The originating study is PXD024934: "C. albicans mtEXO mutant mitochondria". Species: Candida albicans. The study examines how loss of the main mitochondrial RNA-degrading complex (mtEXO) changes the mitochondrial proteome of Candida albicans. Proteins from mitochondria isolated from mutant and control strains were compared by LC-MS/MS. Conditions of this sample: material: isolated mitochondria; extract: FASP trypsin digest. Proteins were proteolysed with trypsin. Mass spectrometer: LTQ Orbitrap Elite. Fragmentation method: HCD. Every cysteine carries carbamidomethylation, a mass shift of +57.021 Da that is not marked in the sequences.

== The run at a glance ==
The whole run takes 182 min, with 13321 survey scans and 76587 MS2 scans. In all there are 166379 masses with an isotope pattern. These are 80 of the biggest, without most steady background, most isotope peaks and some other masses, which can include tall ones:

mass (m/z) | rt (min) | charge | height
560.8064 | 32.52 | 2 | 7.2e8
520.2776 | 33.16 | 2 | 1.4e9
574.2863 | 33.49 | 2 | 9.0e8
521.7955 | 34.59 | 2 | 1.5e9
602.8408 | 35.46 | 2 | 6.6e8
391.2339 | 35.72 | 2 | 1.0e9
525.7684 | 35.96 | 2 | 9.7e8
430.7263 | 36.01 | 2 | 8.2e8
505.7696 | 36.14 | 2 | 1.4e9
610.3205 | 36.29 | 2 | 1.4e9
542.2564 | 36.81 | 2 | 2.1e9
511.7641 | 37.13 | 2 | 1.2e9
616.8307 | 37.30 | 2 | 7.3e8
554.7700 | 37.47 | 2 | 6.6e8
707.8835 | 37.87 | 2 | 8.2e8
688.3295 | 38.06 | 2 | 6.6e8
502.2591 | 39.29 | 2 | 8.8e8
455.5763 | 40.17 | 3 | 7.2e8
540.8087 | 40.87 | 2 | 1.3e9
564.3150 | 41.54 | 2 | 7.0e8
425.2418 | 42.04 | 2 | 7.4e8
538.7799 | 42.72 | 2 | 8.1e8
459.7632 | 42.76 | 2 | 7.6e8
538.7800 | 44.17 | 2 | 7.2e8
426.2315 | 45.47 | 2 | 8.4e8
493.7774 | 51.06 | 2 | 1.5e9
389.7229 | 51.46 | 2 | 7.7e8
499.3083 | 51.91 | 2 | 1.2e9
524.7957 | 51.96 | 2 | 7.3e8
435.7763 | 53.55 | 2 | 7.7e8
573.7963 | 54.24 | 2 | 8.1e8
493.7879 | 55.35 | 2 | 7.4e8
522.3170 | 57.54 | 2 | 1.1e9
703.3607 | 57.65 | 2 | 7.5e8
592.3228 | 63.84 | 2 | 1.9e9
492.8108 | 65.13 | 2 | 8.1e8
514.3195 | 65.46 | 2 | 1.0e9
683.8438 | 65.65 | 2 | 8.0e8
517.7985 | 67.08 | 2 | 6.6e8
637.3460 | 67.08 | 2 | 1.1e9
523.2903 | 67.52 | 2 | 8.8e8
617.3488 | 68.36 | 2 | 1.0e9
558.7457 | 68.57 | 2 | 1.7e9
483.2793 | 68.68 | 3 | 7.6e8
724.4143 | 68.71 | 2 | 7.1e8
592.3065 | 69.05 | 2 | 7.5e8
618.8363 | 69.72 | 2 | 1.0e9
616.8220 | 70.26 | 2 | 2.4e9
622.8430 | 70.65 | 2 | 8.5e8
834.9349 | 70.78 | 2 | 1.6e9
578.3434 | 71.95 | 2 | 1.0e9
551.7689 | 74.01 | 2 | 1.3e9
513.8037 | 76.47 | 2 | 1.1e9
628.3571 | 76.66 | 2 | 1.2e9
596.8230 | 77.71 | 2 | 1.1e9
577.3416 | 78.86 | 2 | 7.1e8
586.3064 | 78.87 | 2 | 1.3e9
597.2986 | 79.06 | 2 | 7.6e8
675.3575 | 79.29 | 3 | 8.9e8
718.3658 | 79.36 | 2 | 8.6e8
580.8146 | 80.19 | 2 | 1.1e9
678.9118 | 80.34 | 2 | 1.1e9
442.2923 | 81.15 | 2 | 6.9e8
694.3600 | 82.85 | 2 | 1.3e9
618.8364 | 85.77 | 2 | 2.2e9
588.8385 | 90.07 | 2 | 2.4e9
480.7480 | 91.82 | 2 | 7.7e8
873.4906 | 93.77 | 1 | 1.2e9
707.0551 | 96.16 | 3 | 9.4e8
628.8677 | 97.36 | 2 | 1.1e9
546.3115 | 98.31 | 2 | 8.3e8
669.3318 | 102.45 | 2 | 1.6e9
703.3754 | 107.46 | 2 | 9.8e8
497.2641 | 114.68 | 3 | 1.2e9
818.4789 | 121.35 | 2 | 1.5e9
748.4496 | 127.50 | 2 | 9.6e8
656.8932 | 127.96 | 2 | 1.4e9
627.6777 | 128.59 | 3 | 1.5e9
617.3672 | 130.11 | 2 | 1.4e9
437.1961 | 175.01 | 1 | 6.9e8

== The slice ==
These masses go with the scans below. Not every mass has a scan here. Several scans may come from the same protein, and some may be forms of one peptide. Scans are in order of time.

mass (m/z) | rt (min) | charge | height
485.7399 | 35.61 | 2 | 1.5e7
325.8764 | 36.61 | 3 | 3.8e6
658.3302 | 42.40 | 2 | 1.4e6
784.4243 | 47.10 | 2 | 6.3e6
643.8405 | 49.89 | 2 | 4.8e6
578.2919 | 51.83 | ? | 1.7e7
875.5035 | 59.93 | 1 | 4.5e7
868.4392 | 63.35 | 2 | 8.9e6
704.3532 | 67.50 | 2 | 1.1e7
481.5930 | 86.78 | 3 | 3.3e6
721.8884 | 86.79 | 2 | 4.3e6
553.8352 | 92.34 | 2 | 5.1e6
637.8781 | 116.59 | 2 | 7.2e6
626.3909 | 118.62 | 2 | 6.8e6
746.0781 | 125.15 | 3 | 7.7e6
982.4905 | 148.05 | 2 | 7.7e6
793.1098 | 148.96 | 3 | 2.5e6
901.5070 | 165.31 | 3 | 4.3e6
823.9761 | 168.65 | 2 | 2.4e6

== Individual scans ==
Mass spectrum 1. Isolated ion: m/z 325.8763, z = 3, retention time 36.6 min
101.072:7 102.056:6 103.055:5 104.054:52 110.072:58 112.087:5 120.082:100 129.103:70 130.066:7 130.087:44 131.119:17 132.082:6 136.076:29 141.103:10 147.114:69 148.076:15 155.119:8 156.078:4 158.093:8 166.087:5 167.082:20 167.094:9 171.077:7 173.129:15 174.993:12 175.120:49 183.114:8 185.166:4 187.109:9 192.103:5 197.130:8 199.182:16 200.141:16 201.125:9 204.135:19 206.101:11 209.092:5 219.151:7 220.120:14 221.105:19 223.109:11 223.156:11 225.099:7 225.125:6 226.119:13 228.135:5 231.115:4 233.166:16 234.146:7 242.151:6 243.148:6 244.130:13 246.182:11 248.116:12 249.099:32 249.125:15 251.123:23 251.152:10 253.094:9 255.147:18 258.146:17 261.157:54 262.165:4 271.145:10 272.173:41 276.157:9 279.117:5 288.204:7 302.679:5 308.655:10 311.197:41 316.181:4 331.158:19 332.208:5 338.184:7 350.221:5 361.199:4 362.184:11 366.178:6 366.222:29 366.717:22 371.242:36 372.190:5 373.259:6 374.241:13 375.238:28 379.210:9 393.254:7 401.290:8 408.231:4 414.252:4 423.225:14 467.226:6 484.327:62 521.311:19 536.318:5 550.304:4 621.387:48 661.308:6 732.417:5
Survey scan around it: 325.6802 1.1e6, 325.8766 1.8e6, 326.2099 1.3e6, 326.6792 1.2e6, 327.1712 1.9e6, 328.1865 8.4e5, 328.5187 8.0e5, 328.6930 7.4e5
Top candidate: IIQHIVPR
P(correct): 99%
From: Ecm29p (ECM29, A0A1D8PKU7)
Ion assignments: 175.12 y1 | 272.17 y2 | 371.24 y3 | 484.33 y4 | 621.39 y5 | 311.20 y5^2 | 158.09 y1-17 | 255.15 y2-17 | 732.42 y6-17 | 366.72 y6-17^2 | 199.18 a2 | 350.22 int HIV | 379.21 int IQH | 101.07 Q immonium | 110.07 H immonium | 112.09 R-17 immonium

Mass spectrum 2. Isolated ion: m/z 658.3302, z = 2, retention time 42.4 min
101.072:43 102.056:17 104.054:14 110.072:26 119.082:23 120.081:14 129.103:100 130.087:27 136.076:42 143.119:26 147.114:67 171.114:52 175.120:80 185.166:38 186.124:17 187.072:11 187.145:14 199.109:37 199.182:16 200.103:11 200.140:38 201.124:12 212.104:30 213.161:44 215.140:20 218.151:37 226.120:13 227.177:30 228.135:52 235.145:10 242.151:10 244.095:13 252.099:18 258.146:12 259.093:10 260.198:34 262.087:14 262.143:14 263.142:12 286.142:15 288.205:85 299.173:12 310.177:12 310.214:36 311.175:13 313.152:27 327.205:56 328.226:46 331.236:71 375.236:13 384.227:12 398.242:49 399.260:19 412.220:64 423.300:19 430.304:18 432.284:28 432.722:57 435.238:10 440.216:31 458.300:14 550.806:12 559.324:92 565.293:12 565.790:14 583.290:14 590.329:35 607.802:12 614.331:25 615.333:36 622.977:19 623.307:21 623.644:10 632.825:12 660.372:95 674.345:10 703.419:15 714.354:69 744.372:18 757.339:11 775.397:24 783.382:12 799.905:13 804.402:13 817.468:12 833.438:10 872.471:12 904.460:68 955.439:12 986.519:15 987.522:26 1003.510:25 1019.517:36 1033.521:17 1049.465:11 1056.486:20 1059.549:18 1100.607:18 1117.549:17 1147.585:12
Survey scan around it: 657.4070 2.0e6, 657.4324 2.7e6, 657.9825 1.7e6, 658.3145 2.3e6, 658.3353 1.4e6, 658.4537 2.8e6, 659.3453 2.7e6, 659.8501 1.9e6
Top candidate: TPNVETDPTSVR
P(correct): 99%
From: Ecm29p (ECM29, A0A1D8PKU7)
Ion assignments: 175.12 y1 | 559.32 y5 | 674.35 y6 | 775.40 y7 | 1003.51 y9 | 1117.55 y10 | 607.80 y11^2 | 199.11 b2 | 313.15 b3 | 412.22 b4 | 757.34 b7 | 955.44 b9 | 171.11 a2 | 384.23 a4 | 102.06 E immonium

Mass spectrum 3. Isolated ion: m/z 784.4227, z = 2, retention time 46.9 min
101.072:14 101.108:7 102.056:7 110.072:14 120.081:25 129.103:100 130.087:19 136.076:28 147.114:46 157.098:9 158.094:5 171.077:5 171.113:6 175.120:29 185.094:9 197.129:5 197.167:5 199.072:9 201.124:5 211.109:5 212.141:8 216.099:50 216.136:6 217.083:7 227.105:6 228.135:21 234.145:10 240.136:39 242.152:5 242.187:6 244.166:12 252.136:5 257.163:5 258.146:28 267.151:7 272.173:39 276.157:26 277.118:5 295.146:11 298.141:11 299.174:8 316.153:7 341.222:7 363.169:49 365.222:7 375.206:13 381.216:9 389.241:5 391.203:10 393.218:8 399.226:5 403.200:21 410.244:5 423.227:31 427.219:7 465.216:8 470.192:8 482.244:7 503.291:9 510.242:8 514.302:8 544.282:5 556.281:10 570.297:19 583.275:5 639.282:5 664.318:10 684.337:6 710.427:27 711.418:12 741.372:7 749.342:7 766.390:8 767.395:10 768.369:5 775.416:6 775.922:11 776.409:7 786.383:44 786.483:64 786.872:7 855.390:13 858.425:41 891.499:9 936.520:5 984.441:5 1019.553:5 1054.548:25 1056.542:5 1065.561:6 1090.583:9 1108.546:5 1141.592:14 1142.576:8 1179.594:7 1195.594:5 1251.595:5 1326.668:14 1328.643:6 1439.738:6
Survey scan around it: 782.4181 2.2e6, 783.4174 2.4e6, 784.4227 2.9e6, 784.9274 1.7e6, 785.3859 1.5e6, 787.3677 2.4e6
Top candidate: KLGQSPVPEENLEK
P(correct): 99%
From: Ecm29p (ECM29, A0A1D8PKU7)
Ion assignments: 147.11 y1 | 276.16 y2 | 389.24 y3 | 503.29 y4 | 858.43 y7 | 1054.55 y9 | 1141.59 y10 | 1326.67 y12 | 1439.74 y13 | 242.19 b2 | 514.30 b5 | 710.43 b7 | 936.52 b9 | 1065.56 b10 | 129.10 y1-18 | 130.09 y1-17 | 258.15 y2-18 | 410.24 b4-17 | 101.11 a1 | 775.42 precursor-18^2 | 299.17 int LGQ | 381.22 int SPVP | 423.23 int PVPE | 470.19 int PEEN | 583.28 int PEENL | 101.07 Q immonium | 102.06 E immonium | 775.92 precursor-18^2 iso1

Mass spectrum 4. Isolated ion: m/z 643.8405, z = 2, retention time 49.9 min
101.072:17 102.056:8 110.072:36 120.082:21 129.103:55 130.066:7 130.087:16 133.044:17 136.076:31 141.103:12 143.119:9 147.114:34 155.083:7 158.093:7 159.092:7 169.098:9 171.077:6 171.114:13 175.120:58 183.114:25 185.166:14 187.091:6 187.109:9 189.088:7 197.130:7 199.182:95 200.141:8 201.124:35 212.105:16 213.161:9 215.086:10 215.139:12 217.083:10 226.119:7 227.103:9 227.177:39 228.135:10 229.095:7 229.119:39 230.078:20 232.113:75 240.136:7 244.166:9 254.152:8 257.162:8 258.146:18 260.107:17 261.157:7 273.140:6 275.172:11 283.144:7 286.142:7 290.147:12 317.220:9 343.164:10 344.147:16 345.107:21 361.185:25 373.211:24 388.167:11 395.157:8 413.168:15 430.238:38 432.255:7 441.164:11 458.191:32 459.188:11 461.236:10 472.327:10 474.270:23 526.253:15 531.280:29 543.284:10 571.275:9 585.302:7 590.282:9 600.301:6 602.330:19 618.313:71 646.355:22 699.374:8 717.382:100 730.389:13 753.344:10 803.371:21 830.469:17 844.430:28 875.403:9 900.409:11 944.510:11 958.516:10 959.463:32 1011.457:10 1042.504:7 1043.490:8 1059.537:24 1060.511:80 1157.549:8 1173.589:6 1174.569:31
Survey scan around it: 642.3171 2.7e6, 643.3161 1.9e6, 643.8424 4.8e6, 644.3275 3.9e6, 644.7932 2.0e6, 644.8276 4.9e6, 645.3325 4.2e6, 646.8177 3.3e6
Top candidate: LLTDNQQLADR
P(correct): 99%
From: Ecm29p (ECM29, A0A1D8PKU7)
Ion assignments: 175.12 y1 | 290.15 y2 | 361.19 y3 | 474.27 y4 | 602.33 y5 | 730.39 y6 | 844.43 y7 | 959.46 y8 | 1060.51 y9 | 1173.59 y10 | 227.18 b2 | 158.09 y1-17 | 585.30 y5-17 | 1042.50 y9-18 | 1043.49 y9-17 | 199.18 a2 | 459.19 int TDNQ | 101.07 Q immonium

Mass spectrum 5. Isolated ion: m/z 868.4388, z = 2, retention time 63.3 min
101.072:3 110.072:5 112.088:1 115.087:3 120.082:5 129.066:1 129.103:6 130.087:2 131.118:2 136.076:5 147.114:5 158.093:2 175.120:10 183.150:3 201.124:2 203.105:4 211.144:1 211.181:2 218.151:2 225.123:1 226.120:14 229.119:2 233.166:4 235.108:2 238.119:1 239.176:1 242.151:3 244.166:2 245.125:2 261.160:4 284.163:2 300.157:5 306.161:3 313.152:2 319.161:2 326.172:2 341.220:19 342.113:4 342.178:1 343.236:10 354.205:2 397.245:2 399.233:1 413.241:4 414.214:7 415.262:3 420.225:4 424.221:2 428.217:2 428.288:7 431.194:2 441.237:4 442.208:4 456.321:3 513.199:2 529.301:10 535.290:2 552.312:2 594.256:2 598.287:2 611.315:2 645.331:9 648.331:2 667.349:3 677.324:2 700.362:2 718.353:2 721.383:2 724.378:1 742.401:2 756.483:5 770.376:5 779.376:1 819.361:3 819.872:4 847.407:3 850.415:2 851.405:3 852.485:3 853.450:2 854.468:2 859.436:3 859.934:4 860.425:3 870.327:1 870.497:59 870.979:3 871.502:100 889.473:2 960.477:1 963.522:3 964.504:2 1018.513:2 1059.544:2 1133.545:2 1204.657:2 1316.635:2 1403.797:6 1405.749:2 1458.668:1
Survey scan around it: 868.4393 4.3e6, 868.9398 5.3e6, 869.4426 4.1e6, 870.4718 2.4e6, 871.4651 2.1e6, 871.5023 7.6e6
Top candidate: FLADRDELVQESASR
P(correct): 90%
From: Ecm29p (ECM29, A0A1D8PKU7)
Ion assignments: 175.12 y1 | 420.23 y4 | 677.32 y6 | 889.47 y8 | 1018.51 y9 | 1133.55 y10 | 645.33 y11^2 | 261.16 b2 | 718.35 b6 | 847.41 b7 | 960.48 b8 | 1059.54 b9 | 1316.64 b11 | 158.09 y1-17 | 245.13 y2-17 | 1458.67 y13-17 | 233.17 a2 | 859.44 precursor-18^2 | 859.93 precursor-17^2 | 101.07 Q immonium | 112.09 R-17 immonium | 120.08 F immonium

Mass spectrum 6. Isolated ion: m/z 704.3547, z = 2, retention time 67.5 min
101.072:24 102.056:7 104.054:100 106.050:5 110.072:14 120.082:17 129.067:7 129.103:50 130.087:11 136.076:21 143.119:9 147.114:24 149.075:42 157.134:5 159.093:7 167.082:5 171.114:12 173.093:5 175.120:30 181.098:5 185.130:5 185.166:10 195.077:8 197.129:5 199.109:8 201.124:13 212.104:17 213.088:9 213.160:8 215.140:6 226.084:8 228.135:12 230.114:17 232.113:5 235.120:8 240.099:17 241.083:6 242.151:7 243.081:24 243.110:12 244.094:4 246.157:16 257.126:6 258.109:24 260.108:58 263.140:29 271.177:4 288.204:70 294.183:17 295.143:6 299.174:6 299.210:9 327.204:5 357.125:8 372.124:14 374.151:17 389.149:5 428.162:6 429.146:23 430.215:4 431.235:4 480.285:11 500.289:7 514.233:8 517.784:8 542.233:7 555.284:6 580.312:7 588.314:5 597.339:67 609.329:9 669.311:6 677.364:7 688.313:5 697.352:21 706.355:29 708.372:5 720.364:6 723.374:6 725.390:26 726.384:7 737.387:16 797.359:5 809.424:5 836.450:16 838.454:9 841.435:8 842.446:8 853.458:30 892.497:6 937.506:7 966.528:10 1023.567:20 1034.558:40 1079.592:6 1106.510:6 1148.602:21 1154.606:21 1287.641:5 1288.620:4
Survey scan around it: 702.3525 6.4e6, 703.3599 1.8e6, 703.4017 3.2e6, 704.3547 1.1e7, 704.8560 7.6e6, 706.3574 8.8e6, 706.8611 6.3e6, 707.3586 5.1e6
Top candidate: MQNPTVQESVFK
P(correct): 99%
From: Ecm29p (ECM29, A0A1D8PKU7)
Ion assignments: 147.11 y1 | 294.18 y2 | 480.29 y4 | 609.33 y5 | 737.39 y6 | 836.45 y7 | 937.51 y8 | 1034.56 y9 | 517.78 y9^2 | 1148.60 y10 | 260.11 b2 | 374.15 b3 | 129.10 y1-18 | 130.09 y1-17 | 720.36 y6-17 | 243.08 b2-17 | 357.13 b3-17 | 232.11 a2 | 555.28 int PTVQE | 101.07 Q immonium | 102.06 E immonium | 104.05 M immonium | 120.08 F immonium

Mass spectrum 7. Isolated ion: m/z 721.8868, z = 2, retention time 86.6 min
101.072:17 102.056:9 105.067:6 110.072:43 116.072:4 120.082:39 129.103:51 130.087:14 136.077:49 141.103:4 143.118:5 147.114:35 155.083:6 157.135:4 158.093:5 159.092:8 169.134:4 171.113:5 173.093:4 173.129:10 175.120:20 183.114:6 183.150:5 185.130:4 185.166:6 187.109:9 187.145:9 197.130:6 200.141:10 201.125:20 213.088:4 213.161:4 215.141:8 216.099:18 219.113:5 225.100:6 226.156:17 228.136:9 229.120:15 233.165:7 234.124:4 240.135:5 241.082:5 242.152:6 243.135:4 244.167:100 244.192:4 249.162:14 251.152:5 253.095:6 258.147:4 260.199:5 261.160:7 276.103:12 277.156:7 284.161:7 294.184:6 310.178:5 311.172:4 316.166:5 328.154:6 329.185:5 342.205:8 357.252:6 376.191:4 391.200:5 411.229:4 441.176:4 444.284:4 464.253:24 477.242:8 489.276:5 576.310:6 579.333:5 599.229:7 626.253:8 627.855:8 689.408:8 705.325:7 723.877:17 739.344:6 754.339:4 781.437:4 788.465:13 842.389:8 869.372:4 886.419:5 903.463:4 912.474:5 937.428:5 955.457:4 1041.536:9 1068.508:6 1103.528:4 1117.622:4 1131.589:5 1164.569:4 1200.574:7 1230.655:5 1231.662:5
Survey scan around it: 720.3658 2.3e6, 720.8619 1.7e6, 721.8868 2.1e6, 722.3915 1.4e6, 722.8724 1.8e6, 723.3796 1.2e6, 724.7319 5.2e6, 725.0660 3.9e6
Top candidate: TSHDNAIFLSLPK
P(correct): 99%
From: Ecm29p (ECM29, A0A1D8PKU7)
Ion assignments: 147.11 y1 | 244.17 y2 | 357.25 y3 | 444.28 y4 | 1117.62 y10 | 627.86 y11^2 | 441.18 b4 | 626.25 b6 | 739.34 b7 | 886.42 b8 | 129.10 y1-18 | 130.09 y1-17 | 226.16 y2-18 | 869.37 b8-17 | 1068.51 b10-18 | 110.07 H immonium | 120.08 F immonium

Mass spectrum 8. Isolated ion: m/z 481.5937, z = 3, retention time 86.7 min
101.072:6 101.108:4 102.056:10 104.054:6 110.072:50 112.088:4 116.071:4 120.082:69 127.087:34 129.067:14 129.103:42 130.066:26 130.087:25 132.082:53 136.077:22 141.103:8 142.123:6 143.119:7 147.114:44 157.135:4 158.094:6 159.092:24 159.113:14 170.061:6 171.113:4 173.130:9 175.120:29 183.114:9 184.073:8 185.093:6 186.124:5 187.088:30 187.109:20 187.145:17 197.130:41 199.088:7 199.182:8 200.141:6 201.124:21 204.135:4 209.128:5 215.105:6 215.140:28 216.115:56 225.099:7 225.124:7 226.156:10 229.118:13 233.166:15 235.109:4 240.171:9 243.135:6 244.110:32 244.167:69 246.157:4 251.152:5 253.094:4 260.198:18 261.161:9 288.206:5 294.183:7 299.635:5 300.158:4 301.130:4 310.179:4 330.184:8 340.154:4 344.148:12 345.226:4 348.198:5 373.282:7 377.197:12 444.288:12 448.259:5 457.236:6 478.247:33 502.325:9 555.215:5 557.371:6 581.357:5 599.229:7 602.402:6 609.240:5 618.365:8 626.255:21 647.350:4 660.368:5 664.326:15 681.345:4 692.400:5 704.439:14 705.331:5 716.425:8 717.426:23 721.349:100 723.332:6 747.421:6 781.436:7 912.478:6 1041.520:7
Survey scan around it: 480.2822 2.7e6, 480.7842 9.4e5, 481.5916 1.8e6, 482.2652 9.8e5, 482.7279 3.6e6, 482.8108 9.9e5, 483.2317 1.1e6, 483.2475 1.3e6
Same neutral mass as scan 7, in a different charge state and at about the same time. Recurring here: that scan's b6, y1, y2 and y4.
Top candidate: TSHDNAIFLSLPK
P(correct): 99%
From: Ecm29p (ECM29, A0A1D8PKU7)
Ion assignments: 147.11 y1 | 244.17 y2 | 444.29 y4 | 557.37 y5 | 704.44 y6 | 555.22 b5 | 626.26 b6 | 129.10 y1-18 | 130.09 y1-17 | 226.16 y2-18 | 101.11 K immonium | 110.07 H immonium | 120.08 F immonium

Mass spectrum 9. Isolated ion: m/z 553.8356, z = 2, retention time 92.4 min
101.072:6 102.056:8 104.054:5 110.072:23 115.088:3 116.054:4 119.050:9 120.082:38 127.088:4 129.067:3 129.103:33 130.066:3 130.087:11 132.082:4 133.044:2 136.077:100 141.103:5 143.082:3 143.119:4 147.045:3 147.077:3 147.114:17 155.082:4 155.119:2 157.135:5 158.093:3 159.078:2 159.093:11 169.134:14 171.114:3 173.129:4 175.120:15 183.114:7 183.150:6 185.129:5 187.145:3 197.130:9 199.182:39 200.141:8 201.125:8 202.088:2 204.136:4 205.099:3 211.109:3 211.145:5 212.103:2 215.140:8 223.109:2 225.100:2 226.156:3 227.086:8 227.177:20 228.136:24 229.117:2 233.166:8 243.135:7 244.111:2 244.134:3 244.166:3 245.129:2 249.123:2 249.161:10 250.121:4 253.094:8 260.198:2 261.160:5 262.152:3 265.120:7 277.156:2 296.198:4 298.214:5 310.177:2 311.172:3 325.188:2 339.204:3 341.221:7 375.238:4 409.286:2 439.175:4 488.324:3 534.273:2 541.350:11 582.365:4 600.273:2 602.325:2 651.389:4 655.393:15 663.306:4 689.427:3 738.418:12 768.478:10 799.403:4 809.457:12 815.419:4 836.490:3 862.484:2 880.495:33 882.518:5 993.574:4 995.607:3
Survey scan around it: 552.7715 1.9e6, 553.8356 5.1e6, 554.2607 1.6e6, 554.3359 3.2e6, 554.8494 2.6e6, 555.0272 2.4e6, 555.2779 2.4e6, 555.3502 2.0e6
Top candidate: LLAASYLISR
P(correct): 99%
From: Ecm29p (ECM29, A0A1D8PKU7)
Ion assignments: 175.12 y1 | 262.15 y2 | 375.24 y3 | 488.32 y4 | 651.39 y5 | 738.42 y6 | 809.46 y7 | 880.50 y8 | 993.57 y9 | 227.18 b2 | 298.21 b3 | 158.09 y1-17 | 245.13 y2-17 | 862.48 y8-18 | 199.18 a2 | 136.08 Y immonium

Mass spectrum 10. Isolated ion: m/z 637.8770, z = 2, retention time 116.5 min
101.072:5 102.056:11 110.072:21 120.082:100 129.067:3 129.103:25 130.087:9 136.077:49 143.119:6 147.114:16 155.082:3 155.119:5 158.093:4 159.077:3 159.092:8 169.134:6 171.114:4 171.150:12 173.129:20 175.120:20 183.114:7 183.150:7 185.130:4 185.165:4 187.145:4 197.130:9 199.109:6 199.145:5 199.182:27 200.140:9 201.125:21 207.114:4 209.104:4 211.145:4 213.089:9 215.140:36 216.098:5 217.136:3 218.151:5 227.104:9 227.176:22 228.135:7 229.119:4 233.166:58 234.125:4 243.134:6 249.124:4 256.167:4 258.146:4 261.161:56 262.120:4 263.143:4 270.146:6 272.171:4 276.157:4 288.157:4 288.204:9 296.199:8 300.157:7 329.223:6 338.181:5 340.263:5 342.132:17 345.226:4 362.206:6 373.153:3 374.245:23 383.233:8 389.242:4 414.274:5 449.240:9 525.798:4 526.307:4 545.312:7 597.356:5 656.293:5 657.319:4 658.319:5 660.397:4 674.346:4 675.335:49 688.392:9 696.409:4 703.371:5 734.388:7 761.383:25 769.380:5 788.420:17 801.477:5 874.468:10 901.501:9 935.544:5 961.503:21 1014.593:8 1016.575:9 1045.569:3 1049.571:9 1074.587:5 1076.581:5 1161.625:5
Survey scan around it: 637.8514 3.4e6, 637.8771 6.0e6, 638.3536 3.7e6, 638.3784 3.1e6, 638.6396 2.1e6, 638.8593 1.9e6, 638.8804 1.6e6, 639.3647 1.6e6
Top candidate: FLLLLPESTNK
P(correct): 99%
From: Ecm29p (ECM29, A0A1D8PKU7)
Ion assignments: 147.11 y1 | 362.21 y3 | 449.24 y4 | 675.34 y6 | 788.42 y7 | 901.50 y8 | 261.16 b2 | 374.25 b3 | 1014.59 b9 | 129.10 y1-18 | 130.09 y1-17 | 657.32 y6-18 | 233.17 a2 | 340.26 int LLL | 102.06 E immonium | 120.08 F immonium

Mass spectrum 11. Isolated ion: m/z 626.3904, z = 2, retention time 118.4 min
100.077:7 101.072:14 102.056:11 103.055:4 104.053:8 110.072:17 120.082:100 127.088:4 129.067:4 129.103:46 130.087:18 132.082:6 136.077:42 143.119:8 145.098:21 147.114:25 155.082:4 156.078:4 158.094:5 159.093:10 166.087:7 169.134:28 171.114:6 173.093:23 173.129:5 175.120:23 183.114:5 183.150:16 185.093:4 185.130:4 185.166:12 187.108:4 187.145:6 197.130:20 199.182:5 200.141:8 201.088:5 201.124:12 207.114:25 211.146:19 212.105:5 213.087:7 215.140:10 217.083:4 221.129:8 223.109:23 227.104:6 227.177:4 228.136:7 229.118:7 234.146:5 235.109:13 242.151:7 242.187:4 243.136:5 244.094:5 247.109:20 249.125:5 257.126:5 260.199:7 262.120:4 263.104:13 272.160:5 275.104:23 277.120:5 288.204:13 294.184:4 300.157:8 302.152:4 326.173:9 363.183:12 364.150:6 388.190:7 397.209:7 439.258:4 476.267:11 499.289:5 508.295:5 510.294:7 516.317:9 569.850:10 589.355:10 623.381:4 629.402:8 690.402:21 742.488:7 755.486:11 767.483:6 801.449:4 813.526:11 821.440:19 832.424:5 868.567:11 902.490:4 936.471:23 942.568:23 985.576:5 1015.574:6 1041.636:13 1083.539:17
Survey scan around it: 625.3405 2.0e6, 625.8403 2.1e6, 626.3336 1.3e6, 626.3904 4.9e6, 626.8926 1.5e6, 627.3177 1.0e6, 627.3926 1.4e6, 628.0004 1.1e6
Top candidate: LPVEALIQQIK
P(correct): 99%
From: Ecm29p (ECM29, A0A1D8PKU7)
Ion assignments: 147.11 y1 | 260.20 y2 | 516.32 y4 | 629.40 y5 | 742.49 y6 | 813.53 y7 | 942.57 y8 | 1041.64 y9 | 569.85 y10^2 | 211.15 b2 | 439.26 b4 | 510.29 b5 | 623.38 b6 | 129.10 y1-18 | 130.09 y1-17 | 242.19 y2-18 | 499.29 y4-17 | 183.15 a2 | 101.07 Q immonium | 102.06 E immonium

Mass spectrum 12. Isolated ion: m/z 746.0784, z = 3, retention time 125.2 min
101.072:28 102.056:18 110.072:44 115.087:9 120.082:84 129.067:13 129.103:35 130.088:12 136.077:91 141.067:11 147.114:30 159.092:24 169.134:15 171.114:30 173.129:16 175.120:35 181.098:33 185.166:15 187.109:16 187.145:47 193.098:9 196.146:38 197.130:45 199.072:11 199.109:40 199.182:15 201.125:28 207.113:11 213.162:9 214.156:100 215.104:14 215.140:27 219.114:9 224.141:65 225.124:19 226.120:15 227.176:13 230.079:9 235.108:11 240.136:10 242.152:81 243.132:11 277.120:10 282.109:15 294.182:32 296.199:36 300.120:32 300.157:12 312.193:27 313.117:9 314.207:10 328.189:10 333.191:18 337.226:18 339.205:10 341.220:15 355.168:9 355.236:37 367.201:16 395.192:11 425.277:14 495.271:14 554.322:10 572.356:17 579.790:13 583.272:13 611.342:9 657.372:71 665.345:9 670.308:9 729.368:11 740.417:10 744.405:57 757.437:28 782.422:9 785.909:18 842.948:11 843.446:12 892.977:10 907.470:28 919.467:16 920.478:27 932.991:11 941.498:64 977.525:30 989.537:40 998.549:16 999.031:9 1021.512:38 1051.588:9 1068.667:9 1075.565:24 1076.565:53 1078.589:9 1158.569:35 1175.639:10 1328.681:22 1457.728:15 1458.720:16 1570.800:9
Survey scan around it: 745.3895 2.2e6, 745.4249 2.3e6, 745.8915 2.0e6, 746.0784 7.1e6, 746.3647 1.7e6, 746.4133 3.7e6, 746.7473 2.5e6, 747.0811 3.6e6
Top candidate: QLIPTIIEGLHNYPNSISAR
P(correct): 99%
From: Ecm29p (ECM29, A0A1D8PKU7)
Ion assignments: 175.12 y1 | 333.19 y3 | 744.41 y7 | 907.47 y8 | 1021.51 y9 | 1158.57 y10 | 579.79 y10^2 | 1328.68 y12 | 1457.73 y13 | 729.37 y13^2 | 1570.80 y14 | 785.91 y14^2 | 892.98 y16^2 | 941.50 y17^2 | 242.15 b2 | 355.24 b3 | 932.99 y17-17^2 | 989.54 y18-17^2 | 224.14 b2-18 | 225.12 b2-17 | 337.23 b3-18 | 101.07 a1 | 214.16 a2 | 294.18 int IPT-18 | 300.16 int IEG | 312.19 int IPT | 425.28 int LIPT | 554.32 int PTIIE | 611.34 int PTIIEG | 102.06 E immonium | 110.07 H immonium | 136.08 Y immonium | 1458.72 y13 iso1

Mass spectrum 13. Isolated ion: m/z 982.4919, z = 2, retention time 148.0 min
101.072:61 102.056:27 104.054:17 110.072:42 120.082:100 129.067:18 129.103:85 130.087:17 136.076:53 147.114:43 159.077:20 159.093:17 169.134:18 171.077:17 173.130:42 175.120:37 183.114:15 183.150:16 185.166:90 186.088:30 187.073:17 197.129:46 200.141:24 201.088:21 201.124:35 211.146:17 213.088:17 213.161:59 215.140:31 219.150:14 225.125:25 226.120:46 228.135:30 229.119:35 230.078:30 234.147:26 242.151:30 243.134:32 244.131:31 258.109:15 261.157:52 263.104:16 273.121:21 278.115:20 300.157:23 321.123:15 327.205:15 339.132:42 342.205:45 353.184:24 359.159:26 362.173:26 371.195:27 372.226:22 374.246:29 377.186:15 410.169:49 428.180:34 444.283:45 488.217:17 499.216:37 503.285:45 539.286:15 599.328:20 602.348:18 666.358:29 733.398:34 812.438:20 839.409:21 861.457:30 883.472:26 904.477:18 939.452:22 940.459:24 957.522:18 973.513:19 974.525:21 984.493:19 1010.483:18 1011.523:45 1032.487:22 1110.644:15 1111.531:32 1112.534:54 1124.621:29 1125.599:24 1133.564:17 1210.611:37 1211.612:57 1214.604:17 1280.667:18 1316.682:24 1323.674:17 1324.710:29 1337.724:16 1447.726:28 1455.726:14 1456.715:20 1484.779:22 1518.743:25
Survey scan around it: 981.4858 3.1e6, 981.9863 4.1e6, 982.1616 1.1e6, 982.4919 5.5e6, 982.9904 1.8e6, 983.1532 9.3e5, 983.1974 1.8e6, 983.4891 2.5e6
Top candidate: QGSTAAMNDLLQMVELNK with an M+1 precursor
P(correct): 98%
From: Ecm29p (ECM29, A0A1D8PKU7)
Ion assignments: 147.11 y1 | 261.16 y2 | 374.25 y3 | 503.29 y4 | 602.35 y5 | 733.40 y6 | 861.46 y7 | 974.53 y8 | 1316.68 y11 | 1447.73 y12 | 1518.74 y13 | 186.09 b2 | 273.12 b3 | 129.10 y1-18 | 130.09 y1-17 | 244.13 y2-17 | 957.52 y8-17 | 428.18 b5-17 | 499.22 b6-17 | 101.07 a1 | 342.21 int DLL | 488.22 int QMVE | 102.06 E immonium | 104.05 M immonium

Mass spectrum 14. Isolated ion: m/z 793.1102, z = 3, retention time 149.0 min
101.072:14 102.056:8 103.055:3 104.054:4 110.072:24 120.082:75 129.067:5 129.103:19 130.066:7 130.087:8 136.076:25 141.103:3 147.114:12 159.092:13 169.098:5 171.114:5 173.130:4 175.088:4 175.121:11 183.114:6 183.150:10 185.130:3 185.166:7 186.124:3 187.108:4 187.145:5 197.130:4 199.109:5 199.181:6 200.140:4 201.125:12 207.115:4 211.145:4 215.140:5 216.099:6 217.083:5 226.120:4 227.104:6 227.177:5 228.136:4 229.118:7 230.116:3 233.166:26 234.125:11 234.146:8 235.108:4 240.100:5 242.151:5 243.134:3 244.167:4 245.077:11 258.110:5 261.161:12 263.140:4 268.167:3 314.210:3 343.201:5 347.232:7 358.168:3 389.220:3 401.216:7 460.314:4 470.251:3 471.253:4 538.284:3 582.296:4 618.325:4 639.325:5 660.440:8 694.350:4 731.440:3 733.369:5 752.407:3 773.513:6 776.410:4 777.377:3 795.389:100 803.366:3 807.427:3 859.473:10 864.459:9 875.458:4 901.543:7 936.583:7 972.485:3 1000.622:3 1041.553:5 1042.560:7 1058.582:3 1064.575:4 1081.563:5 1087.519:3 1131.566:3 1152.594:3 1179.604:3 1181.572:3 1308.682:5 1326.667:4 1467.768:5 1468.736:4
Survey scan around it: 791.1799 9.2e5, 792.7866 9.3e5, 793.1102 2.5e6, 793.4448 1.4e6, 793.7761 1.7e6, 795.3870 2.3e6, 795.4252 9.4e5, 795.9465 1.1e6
Top candidate: FLQLDKNPIDEQYLSLLISK
P(correct): 99%
From: Ecm29p (ECM29, A0A1D8PKU7)
Ion assignments: 147.11 y1 | 234.15 y2 | 347.23 y3 | 460.31 y4 | 660.44 y6 | 773.51 y7 | 936.58 y8 | 261.16 b2 | 389.22 b3 | 859.47 b7 | 129.10 y1-18 | 130.09 y1-17 | 470.25 b8-17^2 | 233.17 a2 | 314.21 int LSL | 101.07 Q immonium | 102.06 E immonium | 120.08 F immonium | 136.08 Y immonium

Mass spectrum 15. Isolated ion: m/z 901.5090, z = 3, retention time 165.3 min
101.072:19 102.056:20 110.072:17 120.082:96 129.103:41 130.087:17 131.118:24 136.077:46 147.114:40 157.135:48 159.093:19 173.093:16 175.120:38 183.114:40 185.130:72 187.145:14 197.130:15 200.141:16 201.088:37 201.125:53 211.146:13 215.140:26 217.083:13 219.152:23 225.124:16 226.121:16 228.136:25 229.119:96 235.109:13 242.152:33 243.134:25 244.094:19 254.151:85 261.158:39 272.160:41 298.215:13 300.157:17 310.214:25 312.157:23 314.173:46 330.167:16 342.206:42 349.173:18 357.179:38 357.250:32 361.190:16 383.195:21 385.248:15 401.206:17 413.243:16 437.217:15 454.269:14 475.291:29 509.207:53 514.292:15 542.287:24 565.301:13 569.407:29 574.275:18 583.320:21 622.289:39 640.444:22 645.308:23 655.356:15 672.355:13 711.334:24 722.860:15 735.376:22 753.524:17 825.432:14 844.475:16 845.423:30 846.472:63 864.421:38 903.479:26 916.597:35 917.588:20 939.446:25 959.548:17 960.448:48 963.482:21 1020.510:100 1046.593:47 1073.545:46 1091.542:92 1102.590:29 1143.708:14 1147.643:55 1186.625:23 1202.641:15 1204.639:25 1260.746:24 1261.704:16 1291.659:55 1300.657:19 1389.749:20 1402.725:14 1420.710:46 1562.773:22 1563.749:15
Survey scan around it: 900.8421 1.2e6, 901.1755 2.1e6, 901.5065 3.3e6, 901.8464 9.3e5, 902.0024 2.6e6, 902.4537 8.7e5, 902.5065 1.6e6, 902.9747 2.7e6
Top candidate: IALAENDKQFENALNIYLAPVLLK with an M+2 precursor
P(correct): 85%
From: Ecm29p (ECM29, A0A1D8PKU7)
Ion assignments: 147.11 y1 | 187.15 y3^2 | 569.41 y5 | 640.44 y6 | 753.52 y7 | 916.60 y8 | 1143.71 y10 | 185.13 b2 | 298.22 b3 | 722.86 b13^2 | 129.10 y1-18 | 130.09 y1-17 | 157.14 a2 | 101.07 Q immonium | 102.06 E immonium | 120.08 F immonium | 136.08 Y immonium

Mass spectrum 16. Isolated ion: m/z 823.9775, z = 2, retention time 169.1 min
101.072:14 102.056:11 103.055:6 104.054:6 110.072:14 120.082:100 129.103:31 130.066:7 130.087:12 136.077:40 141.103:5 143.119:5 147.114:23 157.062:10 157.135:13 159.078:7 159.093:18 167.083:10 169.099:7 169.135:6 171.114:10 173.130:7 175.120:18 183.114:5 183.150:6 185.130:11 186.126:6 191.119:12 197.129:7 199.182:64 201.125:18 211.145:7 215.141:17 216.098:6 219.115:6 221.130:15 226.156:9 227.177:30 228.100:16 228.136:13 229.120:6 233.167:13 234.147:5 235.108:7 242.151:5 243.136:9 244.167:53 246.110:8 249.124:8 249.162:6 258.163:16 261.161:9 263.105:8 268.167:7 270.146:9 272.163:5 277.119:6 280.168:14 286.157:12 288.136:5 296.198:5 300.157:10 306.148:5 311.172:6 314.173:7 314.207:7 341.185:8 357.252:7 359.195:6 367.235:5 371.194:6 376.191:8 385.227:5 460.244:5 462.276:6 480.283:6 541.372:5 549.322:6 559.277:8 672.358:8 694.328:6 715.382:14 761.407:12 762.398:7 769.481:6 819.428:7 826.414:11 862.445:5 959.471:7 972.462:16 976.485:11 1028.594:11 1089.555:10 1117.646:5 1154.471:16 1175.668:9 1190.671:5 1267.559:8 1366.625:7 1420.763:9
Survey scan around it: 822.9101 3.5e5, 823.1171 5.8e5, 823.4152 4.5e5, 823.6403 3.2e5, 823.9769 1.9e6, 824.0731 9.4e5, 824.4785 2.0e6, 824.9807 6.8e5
Top candidate: LLSSAFSTAVEALIPK
P(correct): 99%
From: Ecm29p (ECM29, A0A1D8PKU7)
Ion assignments: 147.11 y1 | 244.17 y2 | 357.25 y3 | 541.37 y5 | 769.48 y7 | 1028.59 y10 | 1175.67 y11 | 1420.76 y14 | 227.18 b2 | 314.21 b3 | 129.10 y1-18 | 130.09 y1-17 | 226.16 y2-18 | 462.28 y9-18^2 | 296.20 b3-18 | 199.18 a2 | 228.10 int SSA-18 | 246.11 int SSA | 272.16 int TAV | 288.14 int SAF-18 | 300.16 int AVE | 306.15 int SAF | 314.17 int EAL | 359.20 int LSSA | 371.19 int AVEA | 102.06 E immonium | 120.08 F immonium

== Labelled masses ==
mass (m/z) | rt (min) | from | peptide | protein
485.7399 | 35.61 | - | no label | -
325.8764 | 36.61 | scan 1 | IIQHIVPR | ECM29
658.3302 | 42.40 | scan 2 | TPNVETDPTSVR | ECM29
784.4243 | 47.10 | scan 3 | KLGQSPVPEENLEK | ECM29
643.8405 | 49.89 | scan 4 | LLTDNQQLADR | ECM29
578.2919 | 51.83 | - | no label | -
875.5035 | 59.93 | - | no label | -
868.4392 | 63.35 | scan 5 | FLADRDELVQESASR | ECM29
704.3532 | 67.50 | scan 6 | MQNPTVQESVFK | ECM29
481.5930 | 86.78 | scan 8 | TSHDNAIFLSLPK | ECM29
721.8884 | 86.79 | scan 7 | TSHDNAIFLSLPK | ECM29
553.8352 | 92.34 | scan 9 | LLAASYLISR | ECM29
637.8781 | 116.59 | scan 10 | FLLLLPESTNK | ECM29
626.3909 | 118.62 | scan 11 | LPVEALIQQIK | ECM29
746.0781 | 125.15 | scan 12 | QLIPTIIEGLHNYPNSISAR | ECM29
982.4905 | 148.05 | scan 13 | QGSTAAMNDLLQMVELNK with an M+1 precursor | ECM29
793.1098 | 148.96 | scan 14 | FLQLDKNPIDEQYLSLLISK | ECM29
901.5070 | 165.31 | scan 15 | IALAENDKQFENALNIYLAPVLLK with an M+2 precursor | ECM29
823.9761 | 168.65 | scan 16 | LLSSAFSTAVEALIPK | ECM29

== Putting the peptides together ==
- Scans 1, 2, 3, 4, 5, 6, 7, 8, 9, 10, 11, 12, 13, 14, 15 and 16: 15 peptides of Ecm29p (ECM29, A0A1D8PKU7). These scans cover residues 61-84, 99-106, 115-137, 158-177, 205-235, 385-398, 607-619, 668-679, 711-726, 785-794, 1004-1018, 1129-1139 and 1198-1215 of its 1859 residues.